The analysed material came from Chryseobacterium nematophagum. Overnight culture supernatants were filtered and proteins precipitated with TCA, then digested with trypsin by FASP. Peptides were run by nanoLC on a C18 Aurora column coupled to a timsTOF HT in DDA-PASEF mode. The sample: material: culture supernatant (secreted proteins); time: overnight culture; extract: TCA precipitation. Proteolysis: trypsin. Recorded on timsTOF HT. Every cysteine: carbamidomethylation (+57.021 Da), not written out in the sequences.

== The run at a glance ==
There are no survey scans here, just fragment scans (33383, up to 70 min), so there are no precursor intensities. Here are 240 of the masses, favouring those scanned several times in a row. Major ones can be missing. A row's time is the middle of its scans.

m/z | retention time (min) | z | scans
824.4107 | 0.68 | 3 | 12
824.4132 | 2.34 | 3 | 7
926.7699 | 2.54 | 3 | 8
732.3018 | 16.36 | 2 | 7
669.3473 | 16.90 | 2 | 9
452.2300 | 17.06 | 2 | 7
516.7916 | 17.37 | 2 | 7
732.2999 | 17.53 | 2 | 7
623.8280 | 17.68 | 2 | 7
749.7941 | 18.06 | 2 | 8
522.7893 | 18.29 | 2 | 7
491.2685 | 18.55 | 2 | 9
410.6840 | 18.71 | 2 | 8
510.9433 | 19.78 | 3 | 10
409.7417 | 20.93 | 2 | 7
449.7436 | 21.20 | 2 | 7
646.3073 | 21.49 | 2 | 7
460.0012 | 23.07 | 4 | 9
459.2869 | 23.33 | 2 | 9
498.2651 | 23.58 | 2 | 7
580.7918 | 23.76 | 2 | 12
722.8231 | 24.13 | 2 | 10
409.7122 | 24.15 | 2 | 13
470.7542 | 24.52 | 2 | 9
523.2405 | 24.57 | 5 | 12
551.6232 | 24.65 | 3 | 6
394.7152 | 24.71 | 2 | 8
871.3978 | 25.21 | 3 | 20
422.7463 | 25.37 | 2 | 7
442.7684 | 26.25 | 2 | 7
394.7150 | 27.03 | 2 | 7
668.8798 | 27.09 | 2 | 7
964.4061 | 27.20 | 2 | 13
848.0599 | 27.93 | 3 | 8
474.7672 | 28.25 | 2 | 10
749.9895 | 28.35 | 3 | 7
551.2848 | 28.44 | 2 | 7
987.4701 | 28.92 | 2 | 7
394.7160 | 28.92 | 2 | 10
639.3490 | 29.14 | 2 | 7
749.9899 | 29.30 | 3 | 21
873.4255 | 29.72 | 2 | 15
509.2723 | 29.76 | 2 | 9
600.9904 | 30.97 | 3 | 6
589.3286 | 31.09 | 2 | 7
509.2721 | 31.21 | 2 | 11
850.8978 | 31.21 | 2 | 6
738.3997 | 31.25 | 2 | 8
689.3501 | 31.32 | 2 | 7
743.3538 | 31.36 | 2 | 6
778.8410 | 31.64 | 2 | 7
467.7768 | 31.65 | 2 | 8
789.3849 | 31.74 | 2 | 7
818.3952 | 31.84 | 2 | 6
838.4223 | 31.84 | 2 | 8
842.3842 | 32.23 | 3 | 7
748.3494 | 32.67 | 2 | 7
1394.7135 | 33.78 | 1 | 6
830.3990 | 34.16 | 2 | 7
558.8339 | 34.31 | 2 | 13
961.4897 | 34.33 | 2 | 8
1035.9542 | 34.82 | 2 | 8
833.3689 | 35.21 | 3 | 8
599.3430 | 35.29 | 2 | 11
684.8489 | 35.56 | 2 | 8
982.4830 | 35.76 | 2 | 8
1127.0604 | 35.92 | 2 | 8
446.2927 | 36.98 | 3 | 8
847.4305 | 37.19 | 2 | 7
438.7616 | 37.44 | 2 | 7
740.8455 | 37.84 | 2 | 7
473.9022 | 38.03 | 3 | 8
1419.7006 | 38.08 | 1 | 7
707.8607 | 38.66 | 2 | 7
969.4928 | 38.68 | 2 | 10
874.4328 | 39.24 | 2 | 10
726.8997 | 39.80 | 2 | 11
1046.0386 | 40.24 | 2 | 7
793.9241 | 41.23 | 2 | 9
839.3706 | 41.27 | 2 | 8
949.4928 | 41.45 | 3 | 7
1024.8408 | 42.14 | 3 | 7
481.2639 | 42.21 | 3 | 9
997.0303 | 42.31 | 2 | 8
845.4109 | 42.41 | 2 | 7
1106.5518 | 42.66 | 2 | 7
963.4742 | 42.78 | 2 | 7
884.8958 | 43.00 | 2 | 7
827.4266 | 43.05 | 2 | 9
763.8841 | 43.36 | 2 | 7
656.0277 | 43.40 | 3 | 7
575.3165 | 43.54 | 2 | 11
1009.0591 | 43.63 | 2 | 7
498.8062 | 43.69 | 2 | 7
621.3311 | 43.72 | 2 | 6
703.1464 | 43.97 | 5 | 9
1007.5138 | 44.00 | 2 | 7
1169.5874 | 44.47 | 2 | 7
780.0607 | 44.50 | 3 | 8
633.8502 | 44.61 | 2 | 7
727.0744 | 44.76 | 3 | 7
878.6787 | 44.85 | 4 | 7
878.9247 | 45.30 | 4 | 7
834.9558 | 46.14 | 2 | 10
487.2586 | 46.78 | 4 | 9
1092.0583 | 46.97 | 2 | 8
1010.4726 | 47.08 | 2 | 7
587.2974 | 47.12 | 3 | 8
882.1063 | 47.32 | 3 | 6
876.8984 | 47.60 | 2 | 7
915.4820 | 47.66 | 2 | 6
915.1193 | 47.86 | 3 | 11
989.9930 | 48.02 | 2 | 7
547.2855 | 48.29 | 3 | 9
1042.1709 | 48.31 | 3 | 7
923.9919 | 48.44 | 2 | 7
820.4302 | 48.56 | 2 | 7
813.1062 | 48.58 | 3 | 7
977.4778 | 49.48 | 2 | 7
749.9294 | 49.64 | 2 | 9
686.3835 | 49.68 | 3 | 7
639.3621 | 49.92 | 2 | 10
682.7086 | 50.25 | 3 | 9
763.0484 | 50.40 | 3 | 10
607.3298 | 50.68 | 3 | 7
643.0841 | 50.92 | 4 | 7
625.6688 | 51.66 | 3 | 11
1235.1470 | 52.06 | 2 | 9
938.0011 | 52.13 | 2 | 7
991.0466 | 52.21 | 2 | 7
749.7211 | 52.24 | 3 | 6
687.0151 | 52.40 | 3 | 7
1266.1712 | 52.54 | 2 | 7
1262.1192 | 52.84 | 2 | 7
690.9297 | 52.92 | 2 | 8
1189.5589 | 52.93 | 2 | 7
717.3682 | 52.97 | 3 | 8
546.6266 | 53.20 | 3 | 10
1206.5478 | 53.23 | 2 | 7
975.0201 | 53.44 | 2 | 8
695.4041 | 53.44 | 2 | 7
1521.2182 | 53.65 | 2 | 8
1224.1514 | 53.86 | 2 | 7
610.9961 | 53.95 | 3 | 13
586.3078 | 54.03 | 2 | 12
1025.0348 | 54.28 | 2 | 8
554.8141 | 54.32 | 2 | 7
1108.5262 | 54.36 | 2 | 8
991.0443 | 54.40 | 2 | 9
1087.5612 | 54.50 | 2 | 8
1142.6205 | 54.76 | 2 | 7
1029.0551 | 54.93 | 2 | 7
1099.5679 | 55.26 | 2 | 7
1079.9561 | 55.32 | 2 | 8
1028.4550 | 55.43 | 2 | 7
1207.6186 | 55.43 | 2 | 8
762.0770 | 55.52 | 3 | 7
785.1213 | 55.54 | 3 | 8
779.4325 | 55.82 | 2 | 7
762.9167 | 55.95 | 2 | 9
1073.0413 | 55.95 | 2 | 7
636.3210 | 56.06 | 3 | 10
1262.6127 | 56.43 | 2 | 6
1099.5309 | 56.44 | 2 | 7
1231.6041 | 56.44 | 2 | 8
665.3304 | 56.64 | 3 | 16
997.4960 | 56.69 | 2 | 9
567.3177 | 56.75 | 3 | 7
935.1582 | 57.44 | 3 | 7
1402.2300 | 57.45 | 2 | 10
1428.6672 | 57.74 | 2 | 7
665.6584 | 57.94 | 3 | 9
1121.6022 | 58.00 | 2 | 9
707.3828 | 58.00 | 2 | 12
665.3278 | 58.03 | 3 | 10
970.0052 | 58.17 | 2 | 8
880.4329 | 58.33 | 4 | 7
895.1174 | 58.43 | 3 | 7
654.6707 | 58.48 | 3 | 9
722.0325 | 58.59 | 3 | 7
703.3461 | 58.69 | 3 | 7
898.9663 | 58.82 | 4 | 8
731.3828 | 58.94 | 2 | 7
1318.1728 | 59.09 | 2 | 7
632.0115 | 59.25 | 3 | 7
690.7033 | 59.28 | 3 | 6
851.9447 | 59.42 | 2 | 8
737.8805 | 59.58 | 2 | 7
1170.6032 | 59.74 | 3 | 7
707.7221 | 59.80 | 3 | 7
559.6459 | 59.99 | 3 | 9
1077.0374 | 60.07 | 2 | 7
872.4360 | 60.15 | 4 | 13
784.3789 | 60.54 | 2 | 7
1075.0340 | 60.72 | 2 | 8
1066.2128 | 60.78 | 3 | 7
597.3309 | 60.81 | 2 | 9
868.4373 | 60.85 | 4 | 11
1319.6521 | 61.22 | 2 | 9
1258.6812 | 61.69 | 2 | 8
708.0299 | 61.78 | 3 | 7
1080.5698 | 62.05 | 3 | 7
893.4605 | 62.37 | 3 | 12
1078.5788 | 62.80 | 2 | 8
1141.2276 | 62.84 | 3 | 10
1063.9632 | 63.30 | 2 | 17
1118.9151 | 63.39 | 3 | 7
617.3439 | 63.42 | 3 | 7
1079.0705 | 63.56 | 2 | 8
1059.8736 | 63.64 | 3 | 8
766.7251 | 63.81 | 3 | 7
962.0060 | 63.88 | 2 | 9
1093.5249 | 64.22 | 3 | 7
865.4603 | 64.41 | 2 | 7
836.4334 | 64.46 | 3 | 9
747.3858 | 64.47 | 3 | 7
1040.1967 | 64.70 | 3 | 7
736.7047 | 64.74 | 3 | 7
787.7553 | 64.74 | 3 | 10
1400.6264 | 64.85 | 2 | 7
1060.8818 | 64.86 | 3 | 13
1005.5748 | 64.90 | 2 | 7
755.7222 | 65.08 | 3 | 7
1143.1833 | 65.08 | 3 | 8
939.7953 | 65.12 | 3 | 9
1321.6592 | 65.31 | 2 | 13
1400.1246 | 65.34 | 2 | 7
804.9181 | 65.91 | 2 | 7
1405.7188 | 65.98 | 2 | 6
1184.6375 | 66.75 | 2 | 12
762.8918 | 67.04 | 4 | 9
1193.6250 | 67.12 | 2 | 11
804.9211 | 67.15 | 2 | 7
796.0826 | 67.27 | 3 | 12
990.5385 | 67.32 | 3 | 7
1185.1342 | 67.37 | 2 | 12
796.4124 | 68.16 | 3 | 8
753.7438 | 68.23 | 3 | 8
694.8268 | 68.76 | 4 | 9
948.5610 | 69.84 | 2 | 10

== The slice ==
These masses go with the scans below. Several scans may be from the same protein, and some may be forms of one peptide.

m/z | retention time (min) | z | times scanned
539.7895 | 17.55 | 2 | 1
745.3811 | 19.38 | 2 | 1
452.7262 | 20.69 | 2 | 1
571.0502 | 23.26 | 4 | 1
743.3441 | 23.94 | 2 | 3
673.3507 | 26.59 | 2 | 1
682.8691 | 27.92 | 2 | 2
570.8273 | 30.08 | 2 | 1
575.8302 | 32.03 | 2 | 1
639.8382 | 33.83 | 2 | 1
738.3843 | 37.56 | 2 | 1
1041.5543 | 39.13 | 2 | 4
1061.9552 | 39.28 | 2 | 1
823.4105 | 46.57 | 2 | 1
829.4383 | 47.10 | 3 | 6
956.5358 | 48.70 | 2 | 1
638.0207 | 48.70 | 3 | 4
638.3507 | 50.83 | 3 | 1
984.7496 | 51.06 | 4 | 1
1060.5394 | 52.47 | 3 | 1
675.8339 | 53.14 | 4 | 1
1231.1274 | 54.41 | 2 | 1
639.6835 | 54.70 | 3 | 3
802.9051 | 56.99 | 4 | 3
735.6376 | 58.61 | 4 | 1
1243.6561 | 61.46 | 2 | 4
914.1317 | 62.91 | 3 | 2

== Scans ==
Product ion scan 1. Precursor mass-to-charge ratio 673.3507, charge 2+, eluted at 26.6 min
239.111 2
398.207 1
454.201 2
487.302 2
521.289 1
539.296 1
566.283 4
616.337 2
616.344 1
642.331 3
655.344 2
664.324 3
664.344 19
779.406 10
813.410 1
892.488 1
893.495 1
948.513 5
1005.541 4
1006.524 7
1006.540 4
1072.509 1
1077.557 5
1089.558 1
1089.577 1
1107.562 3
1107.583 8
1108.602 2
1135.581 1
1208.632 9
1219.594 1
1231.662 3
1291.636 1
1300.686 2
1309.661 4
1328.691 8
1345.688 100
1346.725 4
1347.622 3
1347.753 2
Best hit: HTTNIYEVNVR (confidence 99%)
Protein: 1,4-alpha-glucan branching protein (D1632_07365, A0A3M7LD55)
Peak labels: 239.111: b2, 454.201: b4, 487.302: y4, 616.344: y5, 664.344: parent-H2O^2, 779.406: y6, 892.488: y7, 893.495: y7 13C, 1006.524: y8, 1072.509: b9, 1089.577: y9-H2O, 1107.583: y9, 1208.632: y10, 1345.688: parent

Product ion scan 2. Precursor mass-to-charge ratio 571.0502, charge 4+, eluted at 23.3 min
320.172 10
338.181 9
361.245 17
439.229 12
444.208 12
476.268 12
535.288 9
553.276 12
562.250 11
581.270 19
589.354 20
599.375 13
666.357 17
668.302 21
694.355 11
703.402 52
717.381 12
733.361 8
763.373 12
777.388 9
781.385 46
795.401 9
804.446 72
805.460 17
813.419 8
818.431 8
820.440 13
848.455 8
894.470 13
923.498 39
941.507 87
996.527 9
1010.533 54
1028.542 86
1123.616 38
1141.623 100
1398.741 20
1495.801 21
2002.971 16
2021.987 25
Best hit: unknown
A peptide near this m/z would explain some peaks: ISHTNIDLTK/2 at m/z 571.32, with 338.181: b3, 361.245: y3, 439.229: b4, 553.276: b5, 589.354: y5, 666.357: b6, 703.402: y6, 781.385: b7, 804.446: y7, 894.470: b8, 941.507: y8, 1028.542: y9

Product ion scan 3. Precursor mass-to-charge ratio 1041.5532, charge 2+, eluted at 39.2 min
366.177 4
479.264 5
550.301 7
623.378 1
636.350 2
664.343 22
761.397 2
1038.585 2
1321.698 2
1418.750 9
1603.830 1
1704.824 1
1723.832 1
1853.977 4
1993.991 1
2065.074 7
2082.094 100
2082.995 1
Best hit: VQ[+0.9840]HIANPPADGSSIAYTLVK (confidence 85%)
Protein: DUF4377 domain-containing protein (D1632_09285, A0A3M7LDV6)
Peak labels: 366.177: b3, 479.264: b4, 550.301: b5, 623.378: y5, 636.350: a6, 664.343: b6, 761.397: b7, 1038.585: y10, 1321.698: y13, 1418.750: y14, 1603.830: y16, 1723.832: b17, 1853.977: y18, 2082.094: parent

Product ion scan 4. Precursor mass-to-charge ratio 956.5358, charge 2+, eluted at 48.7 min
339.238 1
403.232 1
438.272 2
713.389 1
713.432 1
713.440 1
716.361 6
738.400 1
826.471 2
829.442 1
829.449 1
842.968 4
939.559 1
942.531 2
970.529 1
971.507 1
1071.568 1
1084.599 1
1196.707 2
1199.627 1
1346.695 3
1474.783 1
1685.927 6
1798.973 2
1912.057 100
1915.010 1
Best hit: INPIKFQEILPTDIDR (confidence 99%)
Protein: DUF4468 domain-containing protein (D1632_10420, A0A3M7LDC8)
Peak labels: 403.232: y3, 438.272: b4, 713.432: b6, 716.361: y6, 829.442: y7, 842.968: y14^2, 942.531: y8, 970.529: b8, 1071.568: y9, 1196.707: b10, 1199.627: y10, 1346.695: y11, 1474.783: y12, 1798.973: y15, 1912.057: parent

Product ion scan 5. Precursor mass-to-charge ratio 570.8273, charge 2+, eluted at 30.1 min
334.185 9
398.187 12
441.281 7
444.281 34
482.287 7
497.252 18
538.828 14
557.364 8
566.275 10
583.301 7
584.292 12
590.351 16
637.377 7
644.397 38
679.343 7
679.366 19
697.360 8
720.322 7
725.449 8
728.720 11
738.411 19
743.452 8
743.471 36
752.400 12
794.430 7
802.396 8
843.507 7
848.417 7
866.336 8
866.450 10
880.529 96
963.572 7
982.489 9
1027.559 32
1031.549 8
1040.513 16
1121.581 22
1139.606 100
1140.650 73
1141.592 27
Best hit: IM[+15.9949]HVSLPISK (confidence 99%)
Protein: VOC family protein (D1632_08865, A0A3M7LAD9)
Peak labels: 334.185: b3-CH4SO, 398.187: b3, 444.281: y4, 497.252: b4, 538.828: parent-CH4SO^2, 557.364: y5, 566.275: b5-H2O, 584.292: b5, 644.397: y6, 679.366: b6-H2O, 697.360: b6, 725.449: y7-H2O, 743.471: y7, 794.430: b7, 843.507: b8-CH4SO, 880.529: y8, 1027.559: y9, 1140.650: parent

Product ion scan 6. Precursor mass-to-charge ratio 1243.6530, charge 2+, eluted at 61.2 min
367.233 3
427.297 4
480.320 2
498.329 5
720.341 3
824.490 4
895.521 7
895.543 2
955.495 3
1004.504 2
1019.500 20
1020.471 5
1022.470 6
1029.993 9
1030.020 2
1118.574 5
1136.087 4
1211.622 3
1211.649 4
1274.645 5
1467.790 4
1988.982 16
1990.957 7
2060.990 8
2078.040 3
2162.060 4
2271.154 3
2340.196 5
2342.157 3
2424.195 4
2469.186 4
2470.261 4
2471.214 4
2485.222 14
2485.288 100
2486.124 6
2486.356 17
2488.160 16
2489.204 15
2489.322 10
Best hit: TLIVAPQTAGCVGVVPM[+15.9949]QCLQVK at M+1 (confidence 90%)
Protein: DUF4377 domain-containing protein (D1632_09285, A0A3M7LDV6)
Peak labels: 427.297: b4, 480.320: b5-H2O, 498.329: b5, 824.490: b8, 895.521: b9, 1019.500: y8, 1030.020: y19^2, 1118.574: y9, 1136.087: y21^2, 1211.649: b12, 1274.645: y11, 2271.154: y21, 2485.288: parent

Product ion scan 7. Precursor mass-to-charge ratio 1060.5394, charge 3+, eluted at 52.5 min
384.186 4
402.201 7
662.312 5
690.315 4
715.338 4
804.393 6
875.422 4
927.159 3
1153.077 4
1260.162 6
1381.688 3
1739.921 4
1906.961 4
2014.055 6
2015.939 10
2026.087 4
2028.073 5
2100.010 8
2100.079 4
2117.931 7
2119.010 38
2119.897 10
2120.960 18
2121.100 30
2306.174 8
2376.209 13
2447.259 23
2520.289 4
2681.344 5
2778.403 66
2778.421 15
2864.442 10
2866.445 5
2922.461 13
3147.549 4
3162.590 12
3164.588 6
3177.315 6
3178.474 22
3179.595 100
Best hit: GSLGSPYAAADYTSVNPELGTLEDFKHLVK (confidence 90%)
Protein: 1,4-alpha-glucan branching protein (D1632_07365, A0A3M7LD55)
Peak labels: 384.186: b5-H2O, 402.201: b5, 662.312: b7, 715.338: b8-H2O, 804.393: b9, 875.422: b10, 1153.077: y20^2, 1739.921: y15, 2376.209: y21, 2447.259: y22, 2681.344: y24, 2778.403: y25, 2922.461: y27, 3179.595: parent

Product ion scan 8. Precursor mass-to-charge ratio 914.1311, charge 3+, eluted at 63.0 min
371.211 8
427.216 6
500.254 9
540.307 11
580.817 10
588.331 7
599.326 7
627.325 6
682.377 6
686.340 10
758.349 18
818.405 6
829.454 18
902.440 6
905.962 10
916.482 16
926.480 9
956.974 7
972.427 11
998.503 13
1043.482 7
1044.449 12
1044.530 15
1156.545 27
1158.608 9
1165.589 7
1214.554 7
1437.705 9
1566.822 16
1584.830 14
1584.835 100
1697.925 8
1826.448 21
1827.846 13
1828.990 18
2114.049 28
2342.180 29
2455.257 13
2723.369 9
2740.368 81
Best hit: GPMIEVNCAAIPSELIESELFGHVK (confidence 90%)
Protein: Sigma-54-dependent Fis family transcriptional regulator (D1631_10315, A0A3M7TFD0)
Peak labels: 427.216: internal-IPSE, 599.326: a6, 627.325: b6, 829.454: y7, 916.482: y8, 972.427: b9, 1043.482: b10, 1156.545: b11, 1158.608: y10, 1566.822: y14-H2O, 1584.830: y14, 1697.925: y15, 2114.049: y19, 2342.180: y21, 2455.257: y22, 2740.368: parent

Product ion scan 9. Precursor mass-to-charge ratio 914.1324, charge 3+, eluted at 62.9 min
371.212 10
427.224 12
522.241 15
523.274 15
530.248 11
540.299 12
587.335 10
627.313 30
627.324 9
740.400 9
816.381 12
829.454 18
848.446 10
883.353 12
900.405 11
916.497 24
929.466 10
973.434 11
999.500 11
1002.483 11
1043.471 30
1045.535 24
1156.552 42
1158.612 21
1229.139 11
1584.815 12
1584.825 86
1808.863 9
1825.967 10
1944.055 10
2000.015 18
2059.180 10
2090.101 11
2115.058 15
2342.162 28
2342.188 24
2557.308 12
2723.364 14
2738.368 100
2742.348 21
The same precursor as scan 8 and at about the same time. Recurring here: that scan's b6, b10, b11, y7, y8, y10, y14 and y21.
Best hit: GPMIEVNCAAIPSELIESELFGHVK (confidence 90%)
Protein: Sigma-54-dependent Fis family transcriptional regulator (D1631_10315, A0A3M7TFD0)
Peak labels: 523.274: y9^2, 587.335: y5, 627.313: b6, 829.454: y7, 916.497: y8, 1043.471: b10, 1045.535: y9, 1156.552: b11, 1158.612: y10, 1584.825: y14, 2000.015: y18, 2342.162: y21

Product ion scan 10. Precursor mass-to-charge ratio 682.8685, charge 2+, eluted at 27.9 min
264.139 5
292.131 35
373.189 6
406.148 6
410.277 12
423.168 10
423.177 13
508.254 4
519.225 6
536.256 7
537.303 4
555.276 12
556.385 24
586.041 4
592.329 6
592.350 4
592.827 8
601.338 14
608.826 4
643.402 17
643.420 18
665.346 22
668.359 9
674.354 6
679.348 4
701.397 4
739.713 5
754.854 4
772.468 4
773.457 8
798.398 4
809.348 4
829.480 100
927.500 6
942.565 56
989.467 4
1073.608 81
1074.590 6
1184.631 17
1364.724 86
Best hit: YQMIGESPALKK (confidence 99%)
Protein: Sigma-54-dependent Fis family transcriptional regulator (D1631_10315, A0A3M7TFD0)
Peak labels: 264.139: a2, 292.131: b2, 406.148: b3-NH3, 410.277: internal-PALK, 423.168: b3, 519.225: b4-NH3, 536.256: b4, 537.303: y10^2, 556.385: y5, 592.329: y11-H2O^2, 592.827: y11-NH3^2, 601.338: y11^2, 643.420: y6, 674.354: parent-NH3^2, 772.468: y7, 809.348: b7, 829.480: y8, 942.565: y9, 1073.608: y10, 1184.631: y11-NH3, 1364.724: parent

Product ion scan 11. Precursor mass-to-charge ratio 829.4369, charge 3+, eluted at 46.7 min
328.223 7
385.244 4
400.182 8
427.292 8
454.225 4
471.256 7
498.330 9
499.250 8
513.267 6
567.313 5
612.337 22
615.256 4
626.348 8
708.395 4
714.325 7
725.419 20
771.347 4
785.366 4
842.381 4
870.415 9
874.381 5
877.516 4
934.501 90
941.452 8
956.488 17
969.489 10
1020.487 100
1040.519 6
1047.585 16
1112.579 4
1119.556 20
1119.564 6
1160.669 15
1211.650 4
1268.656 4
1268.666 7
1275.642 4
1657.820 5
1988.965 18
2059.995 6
Best hit: TLIVAPQTAGCVGVVPM[+15.9949]QCLQ[+0.9840]VK (confidence 45%) / TLIVAPQTAGCVGVVPM[+15.9949]Q[+0.9840]CLQVK (confidence 40%)
Positional isomers that this scan does not fully resolve.
Protein: DUF4377 domain-containing protein (D1632_09285, A0A3M7LDV6)
Peak labels under the best match: 328.223: b3, 427.292: b4, 498.330: b5, 615.256: internal-PQTAGC, 877.516: b9-H2O, 956.488: y8-CH4SO, 1020.487: y8, 1112.579: b11, 1119.556: y9, 1211.650: b12, 1268.666: b13, 1275.642: y11, 1988.965: y18, 2059.995: y19

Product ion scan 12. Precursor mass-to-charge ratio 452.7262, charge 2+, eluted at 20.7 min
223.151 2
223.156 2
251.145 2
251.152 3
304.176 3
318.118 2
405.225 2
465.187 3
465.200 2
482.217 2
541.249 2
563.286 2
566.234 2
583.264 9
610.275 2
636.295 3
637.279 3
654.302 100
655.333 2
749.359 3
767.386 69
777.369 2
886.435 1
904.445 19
Best hit: HLATFCR (confidence 99%)
Protein: DUF4468 domain-containing protein (D1632_10420, A0A3M7LDC8)
Peak labels: 223.156: a2, 251.152: b2, 304.176: b3-H2O, 405.225: b4-H2O, 465.187: y3-NH3, 482.217: y3, 566.234: y4-NH3, 583.264: y4, 636.295: y5-H2O, 637.279: y5-NH3, 654.302: y5, 767.386: y6, 904.445: parent

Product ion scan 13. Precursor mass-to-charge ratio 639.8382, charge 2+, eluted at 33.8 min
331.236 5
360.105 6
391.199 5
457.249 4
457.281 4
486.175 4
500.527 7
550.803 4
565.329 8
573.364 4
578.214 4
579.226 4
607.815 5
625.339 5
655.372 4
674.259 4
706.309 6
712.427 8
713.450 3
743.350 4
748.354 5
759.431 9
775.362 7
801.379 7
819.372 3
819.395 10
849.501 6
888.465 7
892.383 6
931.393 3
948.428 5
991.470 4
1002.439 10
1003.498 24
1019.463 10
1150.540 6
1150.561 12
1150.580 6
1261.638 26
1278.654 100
Best hit: KFDEDAIEALK (confidence 99%)
Protein: Sigma-54-dependent Fis family transcriptional regulator (D1631_10315, A0A3M7TFD0)
Peak labels: 331.236: y3, 360.105: internal-DED, 391.199: b3, 573.364: y5, 706.309: b6, 759.431: y7, 801.379: b7-H2O, 819.395: b7, 888.465: y8, 931.393: b8-NH3, 948.428: b8, 1002.439: b9-NH3, 1003.498: y9, 1019.463: b9, 1150.561: y10

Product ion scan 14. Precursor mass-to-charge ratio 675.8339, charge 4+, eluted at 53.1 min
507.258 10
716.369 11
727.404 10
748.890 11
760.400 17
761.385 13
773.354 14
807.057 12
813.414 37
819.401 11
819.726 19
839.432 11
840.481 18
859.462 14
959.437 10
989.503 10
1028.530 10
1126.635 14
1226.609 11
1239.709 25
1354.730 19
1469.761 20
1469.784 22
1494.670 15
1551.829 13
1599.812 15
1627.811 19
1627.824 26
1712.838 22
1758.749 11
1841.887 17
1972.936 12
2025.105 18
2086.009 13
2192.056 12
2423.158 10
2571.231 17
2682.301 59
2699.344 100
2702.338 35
Best hit: KEDIQLLVEHFSGMIADEHGTAMK at M+1 (confidence 90%)
Protein: Sigma-54-dependent Fis family transcriptional regulator (D1631_10315, A0A3M7TFD0)
Peak labels: 507.258: y5, 727.404: b6, 748.890: b13^2, 773.354: y7, 840.481: b7, 959.437: y9, 1494.670: y14, 1599.812: a14, 1627.811: b14, 1972.936: y18, 2086.009: y19, 2571.231: y23

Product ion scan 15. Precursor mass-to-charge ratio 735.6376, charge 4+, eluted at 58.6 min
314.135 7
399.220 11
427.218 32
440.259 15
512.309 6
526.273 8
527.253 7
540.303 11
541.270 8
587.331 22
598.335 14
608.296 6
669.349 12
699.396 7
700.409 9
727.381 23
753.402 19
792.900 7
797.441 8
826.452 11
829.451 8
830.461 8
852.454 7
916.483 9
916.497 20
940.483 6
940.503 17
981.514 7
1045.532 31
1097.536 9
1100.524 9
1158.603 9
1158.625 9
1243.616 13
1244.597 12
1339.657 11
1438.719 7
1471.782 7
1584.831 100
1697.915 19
Relative to scan 9, the neutral mass is about 199.15 Da heavier. Shared peaks include that scan's y5, y7, y8, y9, y10 and y14. Moved by the same mass: that scan's b6 to 826.452 (b8 here).
Best hit: AKGPMIEVNCAAIPSELIESELFGHVK (confidence 99%)
Protein: Sigma-54-dependent Fis family transcriptional regulator (D1631_10315, A0A3M7TFD0)
Peak labels: 314.135: internal-PSE, 427.218: internal-IPSE, 440.259: y4, 540.303: internal-PSELI, 587.331: y5, 598.335: b6, 669.349: b13-H2O^2, 700.409: y6, 727.381: b7, 826.452: b8, 829.451: y7, 830.461: y7 13C, 916.483: y8, 940.483: b9, 1045.532: y9, 1100.524: b10, 1158.625: y10, 1584.831: y14, 1697.915: y15

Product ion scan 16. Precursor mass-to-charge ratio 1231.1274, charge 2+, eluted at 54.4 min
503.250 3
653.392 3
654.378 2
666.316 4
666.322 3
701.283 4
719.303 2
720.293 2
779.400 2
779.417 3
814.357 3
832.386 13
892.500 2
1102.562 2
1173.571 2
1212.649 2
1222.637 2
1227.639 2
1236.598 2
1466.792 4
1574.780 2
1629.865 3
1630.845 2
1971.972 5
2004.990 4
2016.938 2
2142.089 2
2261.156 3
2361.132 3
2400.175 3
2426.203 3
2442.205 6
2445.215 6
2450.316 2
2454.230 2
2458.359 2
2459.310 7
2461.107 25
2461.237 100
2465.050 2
Best hit: EAQFNELPIGDQLNIIYNNQK (confidence 90%)
Protein: Uncharacterized protein (D1632_10610, A0A3M7LDB2)
Peak labels: 503.250: y4, 666.322: y5, 701.283: b6-H2O, 719.303: b6, 779.400: y6, 832.386: b7, 892.500: y7, 1629.865: y14, 2261.156: y19, 2461.237: parent

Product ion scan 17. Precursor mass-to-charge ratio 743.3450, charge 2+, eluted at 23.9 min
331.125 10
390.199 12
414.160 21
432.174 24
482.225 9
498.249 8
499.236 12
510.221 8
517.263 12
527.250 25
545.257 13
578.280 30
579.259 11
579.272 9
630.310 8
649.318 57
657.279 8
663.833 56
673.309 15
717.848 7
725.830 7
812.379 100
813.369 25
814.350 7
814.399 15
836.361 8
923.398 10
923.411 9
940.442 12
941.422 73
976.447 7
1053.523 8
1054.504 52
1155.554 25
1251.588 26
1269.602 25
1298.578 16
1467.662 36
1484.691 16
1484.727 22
Best hit: SENTLQ[+0.9840]YASTNEK (confidence 99%)
Protein: DUF4377 domain-containing protein (D1632_09285, A0A3M7LDV6)
Peak labels: 331.125: b3, 390.199: y3, 414.160: b4-H2O, 432.174: b4, 517.263: a5, 527.250: b5-H2O, 545.257: b5, 578.280: y5, 649.318: y6, 657.279: b6-NH3, 812.379: y7, 923.411: y8-H2O, 941.422: y8, 1054.504: y9, 1155.554: y10, 1251.588: y11-H2O, 1269.602: y11

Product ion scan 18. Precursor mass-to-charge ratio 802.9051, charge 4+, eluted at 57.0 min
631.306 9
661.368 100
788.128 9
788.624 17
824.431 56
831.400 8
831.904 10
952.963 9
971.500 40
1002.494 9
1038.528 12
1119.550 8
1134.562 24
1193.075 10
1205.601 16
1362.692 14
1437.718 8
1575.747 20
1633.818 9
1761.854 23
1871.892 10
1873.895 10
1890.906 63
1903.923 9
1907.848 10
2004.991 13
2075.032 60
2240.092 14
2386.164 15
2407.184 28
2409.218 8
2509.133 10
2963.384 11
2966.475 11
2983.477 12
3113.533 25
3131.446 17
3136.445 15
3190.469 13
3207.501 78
Best hit: no confident match
A peptide near this m/z would explain some peaks: EGIHAQQKEPMIGVNQELAYFYPELFR/4 at m/z 802.65, with 661.368: y5, 824.431: y6, 971.500: y7, 1134.562: y8, 1205.601: y9, 1362.692: b12

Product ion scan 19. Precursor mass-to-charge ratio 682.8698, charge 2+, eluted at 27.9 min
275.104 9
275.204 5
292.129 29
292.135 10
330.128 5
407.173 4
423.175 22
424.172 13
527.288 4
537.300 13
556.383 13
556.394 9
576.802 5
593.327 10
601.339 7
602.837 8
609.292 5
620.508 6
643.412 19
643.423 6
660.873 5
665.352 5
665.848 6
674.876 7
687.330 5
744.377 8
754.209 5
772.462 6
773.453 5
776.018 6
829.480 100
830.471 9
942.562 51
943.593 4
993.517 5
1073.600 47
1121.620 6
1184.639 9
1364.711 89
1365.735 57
Same precursor as scan 10 and at about the same time. The peaks in common include that scan's y5, y6, y7, y8, y9, y10, y10^2 and y11^2.
Best hit: YQMIGESPALKK (confidence 99%)
Protein: Sigma-54-dependent Fis family transcriptional regulator (D1631_10315, A0A3M7TFD0)
Peak labels: 275.104: b2-NH3, 275.204: y2, 292.129: b2, 423.175: b3, 537.300: y10^2, 556.383: y5, 601.339: y11^2, 643.412: y6, 772.462: y7, 829.480: y8, 942.562: y9, 1073.600: y10, 1184.639: y11-NH3

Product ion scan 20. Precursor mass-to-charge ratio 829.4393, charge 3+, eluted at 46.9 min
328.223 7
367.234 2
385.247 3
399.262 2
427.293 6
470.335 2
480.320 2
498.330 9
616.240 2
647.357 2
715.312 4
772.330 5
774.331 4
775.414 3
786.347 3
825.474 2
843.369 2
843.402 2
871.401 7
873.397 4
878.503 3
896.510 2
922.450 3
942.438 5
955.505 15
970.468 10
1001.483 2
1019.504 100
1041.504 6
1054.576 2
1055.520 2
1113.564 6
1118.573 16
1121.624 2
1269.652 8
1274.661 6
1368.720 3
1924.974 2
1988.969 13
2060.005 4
Best hit: TLIVAPQ[+0.9840]TAGCVGVVPM[+15.9949]QCLQVK (confidence 95%)
Protein: DUF4377 domain-containing protein (D1632_09285, A0A3M7LDV6)
Peak labels: 328.223: b3, 427.293: b4, 470.335: a5, 480.320: b5-H2O, 498.330: b5, 616.240: internal-PQ[+0.9840]TAGC, 647.357: y5, 774.331: internal-PM[+15.9949]QCLQ, 775.414: y6, 825.474: b8, 878.503: b9-H2O, 896.510: b9, 922.450: y7, 955.505: y8-CH4SO, 1019.504: y8, 1054.576: y9-CH4SO, 1113.564: b11, 1118.573: y9, 1269.652: b13, 1274.661: y11, 1368.720: b14, 1924.974: y18-CH4SO, 1988.969: y18, 2060.005: y19

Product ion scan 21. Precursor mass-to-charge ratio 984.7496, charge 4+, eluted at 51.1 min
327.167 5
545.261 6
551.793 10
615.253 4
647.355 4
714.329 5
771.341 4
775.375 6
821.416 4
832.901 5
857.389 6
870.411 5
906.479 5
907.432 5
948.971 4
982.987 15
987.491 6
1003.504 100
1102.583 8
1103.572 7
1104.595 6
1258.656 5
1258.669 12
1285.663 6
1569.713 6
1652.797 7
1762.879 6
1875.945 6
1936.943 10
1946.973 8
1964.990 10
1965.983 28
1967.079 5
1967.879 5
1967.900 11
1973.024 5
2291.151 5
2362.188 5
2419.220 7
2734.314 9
Best hit: SENTLQYASTN[+0.9840]EKTLIVAPQTAGCVGVVPMQCLQVK (confidence 55%) / SENTLQ[+0.9840]YASTNEKTLIVAPQTAGCVGVVPMQCLQVK (confidence 20%)
Positional isomers that this scan does not fully resolve.
Protein: DUF4377 domain-containing protein (D1632_09285, A0A3M7LDV6), if the peptide is right
Peak labels under the best match: 327.167: internal-PQT, 545.261: b5, 551.793: y9^2, 647.355: y5, 832.901: b15-NH3^2, 907.432: b8, 982.987: b18^2, 1003.504: y8, 1102.583: y9, 1258.669: y11, 1875.945: b17-H2O, 1946.973: b18-H2O, 1964.990: b18, 2291.151: b21, 2362.188: b22, 2419.220: b23

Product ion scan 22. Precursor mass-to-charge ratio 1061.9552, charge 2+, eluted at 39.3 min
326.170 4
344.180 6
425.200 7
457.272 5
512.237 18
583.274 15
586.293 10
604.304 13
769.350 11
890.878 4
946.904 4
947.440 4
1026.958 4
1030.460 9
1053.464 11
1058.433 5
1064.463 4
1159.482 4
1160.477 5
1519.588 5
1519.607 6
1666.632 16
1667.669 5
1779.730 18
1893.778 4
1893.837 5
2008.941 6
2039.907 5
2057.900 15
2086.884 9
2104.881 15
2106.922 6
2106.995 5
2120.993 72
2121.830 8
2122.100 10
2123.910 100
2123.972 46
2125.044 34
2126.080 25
Best hit: ETILM[+15.9949]GSDTTCEWASDYK (confidence 99%)
Protein: VOC family protein (D1632_08865, A0A3M7LAD9)
Peak labels: 326.170: b3-H2O, 344.180: b3, 425.200: y3, 457.272: b4, 512.237: y4, 583.274: y5, 586.293: b5-H2O, 604.304: b5, 769.350: y6, 946.904: y16^2, 1058.433: y8, 1159.482: y9, 1160.477: y9 13C, 1519.607: y13, 1666.632: y14, 1779.730: y15

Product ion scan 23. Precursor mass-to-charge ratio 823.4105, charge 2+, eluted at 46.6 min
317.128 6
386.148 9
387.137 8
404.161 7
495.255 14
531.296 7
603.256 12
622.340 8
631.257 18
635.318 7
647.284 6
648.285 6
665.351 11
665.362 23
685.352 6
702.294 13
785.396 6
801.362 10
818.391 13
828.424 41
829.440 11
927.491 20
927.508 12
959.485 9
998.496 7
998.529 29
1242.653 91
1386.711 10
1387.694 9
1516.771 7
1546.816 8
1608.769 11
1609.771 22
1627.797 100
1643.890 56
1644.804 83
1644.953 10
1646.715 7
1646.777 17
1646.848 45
Best hit: QMGSPFAVYGIYNAK (confidence 99%)
Protein: Acyloxyacyl hydrolase (D1632_14040, A0A3M7L7X8)
Peak labels: 317.128: b3, 386.148: b4-H2O, 387.137: b4-NH3, 404.161: b4, 495.255: y4, 631.257: b6-NH3, 635.318: internal-PFAVYG, 648.285: b6, 665.351: y12^2, 665.362: y6, 685.352: y13-NH3^2, 702.294: b7-NH3, 801.362: b8-NH3, 818.391: b8, 828.424: y7, 927.491: y8, 998.529: y9, 1242.653: y11, 1386.711: y13

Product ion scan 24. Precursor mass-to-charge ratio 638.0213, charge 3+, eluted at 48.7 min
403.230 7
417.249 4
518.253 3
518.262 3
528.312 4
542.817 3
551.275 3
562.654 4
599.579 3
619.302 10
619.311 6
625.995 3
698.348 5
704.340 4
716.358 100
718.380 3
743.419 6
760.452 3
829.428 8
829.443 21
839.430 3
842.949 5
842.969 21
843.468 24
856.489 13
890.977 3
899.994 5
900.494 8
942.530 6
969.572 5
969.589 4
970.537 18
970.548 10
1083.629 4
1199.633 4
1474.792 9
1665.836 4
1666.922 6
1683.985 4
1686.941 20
The same neutral mass as scan 4, in a different charge state and at about the same time. Recurring here: that scan's b8, y3, y6, y7, y8, y10, y12 and y14^2.
Best hit: INPIKFQEILPTDIDR (confidence 99%)
Protein: DUF4468 domain-containing protein (D1632_10420, A0A3M7LDC8)
Peak labels: 403.230: y3, 518.253: y4, 518.262: internal-FQEI, 619.302: y5, 698.348: y6-H2O, 716.358: y6, 829.443: y7, 842.969: y14^2, 843.468: y14^2 13C, 890.977: y15-H2O^2, 899.994: y15^2, 900.494: y15^2 13C, 942.530: y8, 970.537: b8, 1083.629: b9, 1199.633: y10, 1474.792: y12, 1666.922: y14-H2O

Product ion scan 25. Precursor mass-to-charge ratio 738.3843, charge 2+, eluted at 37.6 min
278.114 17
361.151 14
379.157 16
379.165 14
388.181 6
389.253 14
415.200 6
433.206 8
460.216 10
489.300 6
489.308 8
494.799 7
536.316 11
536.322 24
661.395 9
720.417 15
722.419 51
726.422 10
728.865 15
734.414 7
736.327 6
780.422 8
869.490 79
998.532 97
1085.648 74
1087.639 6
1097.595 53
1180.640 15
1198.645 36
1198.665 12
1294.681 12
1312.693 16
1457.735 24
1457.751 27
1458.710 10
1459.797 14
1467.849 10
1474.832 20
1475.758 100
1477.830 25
Best hit: YNTVEFSVFGGKK (confidence 99%)
Protein: Acyloxyacyl hydrolase (D1632_14040, A0A3M7L7X8)
Peak labels: 278.114: b2, 361.151: b3-H2O, 379.165: b3, 389.253: y4, 460.216: b4-H2O, 536.322: y5, 722.419: y7, 736.327: b6-H2O, 869.490: y8, 998.532: y9, 1097.595: y10, 1180.640: y11-H2O, 1198.645: y11, 1294.681: y12-H2O, 1312.693: y12, 1475.758: parent

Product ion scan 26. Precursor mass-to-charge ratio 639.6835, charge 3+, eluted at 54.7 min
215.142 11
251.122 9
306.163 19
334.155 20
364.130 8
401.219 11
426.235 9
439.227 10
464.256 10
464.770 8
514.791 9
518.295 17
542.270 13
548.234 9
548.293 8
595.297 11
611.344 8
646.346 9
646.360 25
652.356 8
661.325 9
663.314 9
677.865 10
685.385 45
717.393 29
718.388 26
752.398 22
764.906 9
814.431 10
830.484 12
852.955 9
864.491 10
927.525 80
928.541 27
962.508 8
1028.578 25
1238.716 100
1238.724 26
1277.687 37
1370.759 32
Best hit: TLWFMPITPIAQENKK (confidence 99%)
Protein: 1,4-alpha-glucan branching protein (D1632_07365, A0A3M7LD55)
Peak labels: 215.142: b2, 306.163: internal-WF-CO, 334.155: internal-WF, 401.219: b3, 514.791: y9^2, 518.295: y4, 548.293: b4, 611.344: y11-NH3^2, 646.346: y5, 661.325: b5-H2O, 685.385: y12^2, 717.393: y6, 830.484: y7, 927.525: y8, 1028.578: y9, 1238.716: y11

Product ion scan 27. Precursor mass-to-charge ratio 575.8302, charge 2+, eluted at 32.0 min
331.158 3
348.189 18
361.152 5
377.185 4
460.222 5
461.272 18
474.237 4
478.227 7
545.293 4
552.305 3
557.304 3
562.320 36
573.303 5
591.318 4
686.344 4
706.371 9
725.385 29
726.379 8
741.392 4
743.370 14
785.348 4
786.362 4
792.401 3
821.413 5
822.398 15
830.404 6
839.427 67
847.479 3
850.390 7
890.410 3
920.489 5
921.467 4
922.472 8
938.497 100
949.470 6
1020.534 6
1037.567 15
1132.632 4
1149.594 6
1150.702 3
Best hit: IVVNYTLNSK (confidence 99%)
Protein: DUF4468 domain-containing protein (D1632_10420, A0A3M7LDC8)
Peak labels: 331.158: y3-NH3, 348.189: y3, 377.185: internal-VNY, 461.272: y4, 545.293: y5-NH3, 562.320: y5, 725.385: y6, 821.413: y7-H2O, 822.398: y7-NH3, 839.427: y7, 920.489: y8-H2O, 921.467: y8-NH3, 938.497: y8, 1020.534: y9-NH3, 1037.567: y9

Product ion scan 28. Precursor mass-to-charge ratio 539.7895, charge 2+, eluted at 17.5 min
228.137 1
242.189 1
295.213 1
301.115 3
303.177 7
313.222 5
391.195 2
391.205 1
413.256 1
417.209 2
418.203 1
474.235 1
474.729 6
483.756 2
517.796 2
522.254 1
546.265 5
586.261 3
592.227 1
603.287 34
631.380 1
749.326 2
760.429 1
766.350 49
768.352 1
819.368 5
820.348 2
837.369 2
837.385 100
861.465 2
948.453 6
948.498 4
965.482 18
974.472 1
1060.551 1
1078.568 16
Best hit: LKAYGQDAGR (confidence 99%)
Protein: DUF4468 domain-containing protein (D1632_10420, A0A3M7LDC8)
Peak labels: 242.189: b2, 295.213: b3-H2O, 301.115: internal-GQD, 303.177: y3, 313.222: b3, 418.203: y4, 474.235: y9-H2O^2, 474.729: y9-NH3^2, 546.265: y5, 586.261: y6-NH3, 603.287: y6, 749.326: y7-NH3, 766.350: y7, 819.368: y8-H2O, 837.385: y8, 948.453: y9-NH3, 965.482: y9, 1078.568: parent

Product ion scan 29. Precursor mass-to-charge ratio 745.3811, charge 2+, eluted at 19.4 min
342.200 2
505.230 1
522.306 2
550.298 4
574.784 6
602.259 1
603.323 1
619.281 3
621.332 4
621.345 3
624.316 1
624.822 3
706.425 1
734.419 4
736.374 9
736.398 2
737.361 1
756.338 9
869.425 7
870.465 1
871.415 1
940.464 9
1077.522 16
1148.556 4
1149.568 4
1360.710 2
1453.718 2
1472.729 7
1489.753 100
Best hit: ELVAHAIHNQSDR (confidence 99%)
Protein: Sigma-54-dependent Fis family transcriptional regulator (D1631_10315, A0A3M7TFD0)
Peak labels: 342.200: b3, 505.230: y4, 522.306: a5, 550.298: b5, 574.784: y10^2, 602.259: y5-NH3, 603.323: b6-H2O, 619.281: y5, 621.332: b6, 624.316: y11^2, 706.425: a7, 734.419: b7, 736.374: parent-H2O^2, 756.338: y6, 869.425: y7, 940.464: y8, 1077.522: y9, 1148.556: y10, 1149.568: y10 13C, 1360.710: y12, 1489.753: parent

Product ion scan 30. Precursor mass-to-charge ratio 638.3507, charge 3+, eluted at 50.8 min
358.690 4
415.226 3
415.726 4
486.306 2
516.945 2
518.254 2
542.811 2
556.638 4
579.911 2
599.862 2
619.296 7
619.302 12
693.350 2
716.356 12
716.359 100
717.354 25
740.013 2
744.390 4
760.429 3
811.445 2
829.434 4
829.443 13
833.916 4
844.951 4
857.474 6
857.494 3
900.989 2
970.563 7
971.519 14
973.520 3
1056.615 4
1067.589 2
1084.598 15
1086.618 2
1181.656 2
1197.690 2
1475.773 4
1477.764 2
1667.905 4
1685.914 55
Compared with scan 4, the neutral mass is about 0.97 Da heavier. Shared peaks include scan 4's y6 and y7. Shifted by that mass: scan 4's b8 to 971.519, b10 to 1197.690, y12 to 1475.773.
Best hit: INPIKFQ[+0.9840]EILPTDIDR (confidence 80%) / IN[+0.9840]PIKFQEILPTDIDR (confidence 5%)
Positional isomers that this scan does not fully resolve.
Protein: DUF4468 domain-containing protein (D1632_10420, A0A3M7LDC8)
Peak labels under the best match: 415.226: y7^2, 486.306: internal-PIKF, 518.254: y4, 542.811: b9^2, 619.302: y5, 716.356: y6, 744.390: internal-PIKFQ[+0.9840]E, 829.443: y7, 971.519: b8, 1056.615: a9, 1067.589: b9-NH3, 1084.598: b9, 1197.690: b10, 1475.773: y12, 1667.905: y14-H2O, 1685.914: y14

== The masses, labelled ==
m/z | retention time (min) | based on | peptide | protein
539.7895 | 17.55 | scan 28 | LKAYGQDAGR | DUF4468 domain-containing protein (A0A3M7LDC8)
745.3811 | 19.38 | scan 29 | ELVAHAIHNQSDR | Sigma-54-dependent Fis family transcriptional regulator (A0A3M7TFD0)
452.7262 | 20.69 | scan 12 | HLATFCR | DUF4468 domain-containing protein (A0A3M7LDC8)
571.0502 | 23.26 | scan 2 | unknown | -
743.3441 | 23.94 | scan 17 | SENTLQ[+0.9840]YASTNEK | DUF4377 domain-containing protein (A0A3M7LDV6)
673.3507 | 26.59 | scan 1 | HTTNIYEVNVR | 1,4-alpha-glucan branching protein (A0A3M7LD55)
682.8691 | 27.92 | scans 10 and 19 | YQMIGESPALKK | Sigma-54-dependent Fis family transcriptional regulator (A0A3M7TFD0)
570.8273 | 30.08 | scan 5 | IM[+15.9949]HVSLPISK | VOC family protein (A0A3M7LAD9)
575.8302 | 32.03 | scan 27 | IVVNYTLNSK | DUF4468 domain-containing protein (A0A3M7LDC8)
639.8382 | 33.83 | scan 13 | KFDEDAIEALK | Sigma-54-dependent Fis family transcriptional regulator (A0A3M7TFD0)
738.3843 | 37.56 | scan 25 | YNTVEFSVFGGKK | Acyloxyacyl hydrolase (A0A3M7L7X8)
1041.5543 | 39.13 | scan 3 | VQ[+0.9840]HIANPPADGSSIAYTLVK | DUF4377 domain-containing protein (A0A3M7LDV6)
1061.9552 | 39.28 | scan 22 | ETILM[+15.9949]GSDTTCEWASDYK | VOC family protein (A0A3M7LAD9)
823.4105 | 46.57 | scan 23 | QMGSPFAVYGIYNAK | Acyloxyacyl hydrolase (A0A3M7L7X8)
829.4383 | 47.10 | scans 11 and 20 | TLIVAPQ[+0.9840]TAGCVGVVPM[+15.9949]QCLQVK | DUF4377 domain-containing protein (A0A3M7LDV6)
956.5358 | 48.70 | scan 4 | INPIKFQEILPTDIDR | DUF4468 domain-containing protein (A0A3M7LDC8)
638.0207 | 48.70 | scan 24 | INPIKFQEILPTDIDR | DUF4468 domain-containing protein (A0A3M7LDC8)
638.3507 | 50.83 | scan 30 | INPIKFQ[+0.9840]EILPTDIDR (site uncertain) | DUF4468 domain-containing protein (A0A3M7LDC8)
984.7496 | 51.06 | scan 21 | SENTLQYASTN[+0.9840]EKTLIVAPQTAGCVGVVPMQCLQVK (uncertain) | DUF4377 domain-containing protein (A0A3M7LDV6), if the peptide is right
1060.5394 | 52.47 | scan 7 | GSLGSPYAAADYTSVNPELGTLEDFKHLVK | 1,4-alpha-glucan branching protein (A0A3M7LD55)
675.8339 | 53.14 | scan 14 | KEDIQLLVEHFSGMIADEHGTAMK at M+1 | Sigma-54-dependent Fis family transcriptional regulator (A0A3M7TFD0)
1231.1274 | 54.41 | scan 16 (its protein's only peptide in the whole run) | EAQFNELPIGDQLNIIYNNQK | Uncharacterized protein (A0A3M7LDB2) (rests on one peptide)
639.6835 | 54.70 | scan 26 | TLWFMPITPIAQENKK | 1,4-alpha-glucan branching protein (A0A3M7LD55)
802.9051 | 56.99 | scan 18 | unknown | -
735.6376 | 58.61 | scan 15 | AKGPMIEVNCAAIPSELIESELFGHVK | Sigma-54-dependent Fis family transcriptional regulator (A0A3M7TFD0)
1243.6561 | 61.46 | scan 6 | TLIVAPQTAGCVGVVPM[+15.9949]QCLQVK at M+1 | DUF4377 domain-containing protein (A0A3M7LDV6)
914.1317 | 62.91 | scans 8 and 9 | GPMIEVNCAAIPSELIESELFGHVK | Sigma-54-dependent Fis family transcriptional regulator (A0A3M7TFD0)

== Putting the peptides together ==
- Scans 1, 7 and 26: 3 peptides of 1,4-alpha-glucan branching protein (D1632_07365, A0A3M7LD55). These scans cover residues 34-44 and 69-114 of its 448 residues.
- Scans 3, 6, 11, 17 and 20: 3 peptides of DUF4377 domain-containing protein (D1632_09285, A0A3M7LDV6). These scans cover residues 28-63 and 94-113 of its 120 residues. Scan 21 may belong here too.
- Scans 4, 12, 24, 27, 28 and 30: 4 peptides of DUF4468 domain-containing protein (D1632_10420, A0A3M7LDC8). These scans cover residues 33-42, 56-65, 71-86 and 141-147 of its 149 residues.
- Scans 5 and 22: 2 peptides of VOC family protein (D1632_08865, A0A3M7LAD9). These scans cover residues 54-81 of its 149 residues.
- Scans 8, 9, 10, 13, 14, 15, 19 and 29: 6 peptides of Sigma-54-dependent Fis family transcriptional regulator (D1631_10315, A0A3M7TFD0). These scans cover residues 146-157, 183-222 and 323-357 of its 394 residues.
- Scans 23 and 25: 2 peptides of Acyloxyacyl hydrolase (D1632_14040, A0A3M7L7X8). These scans cover residues 97-111 and 222-234 of its 389 residues.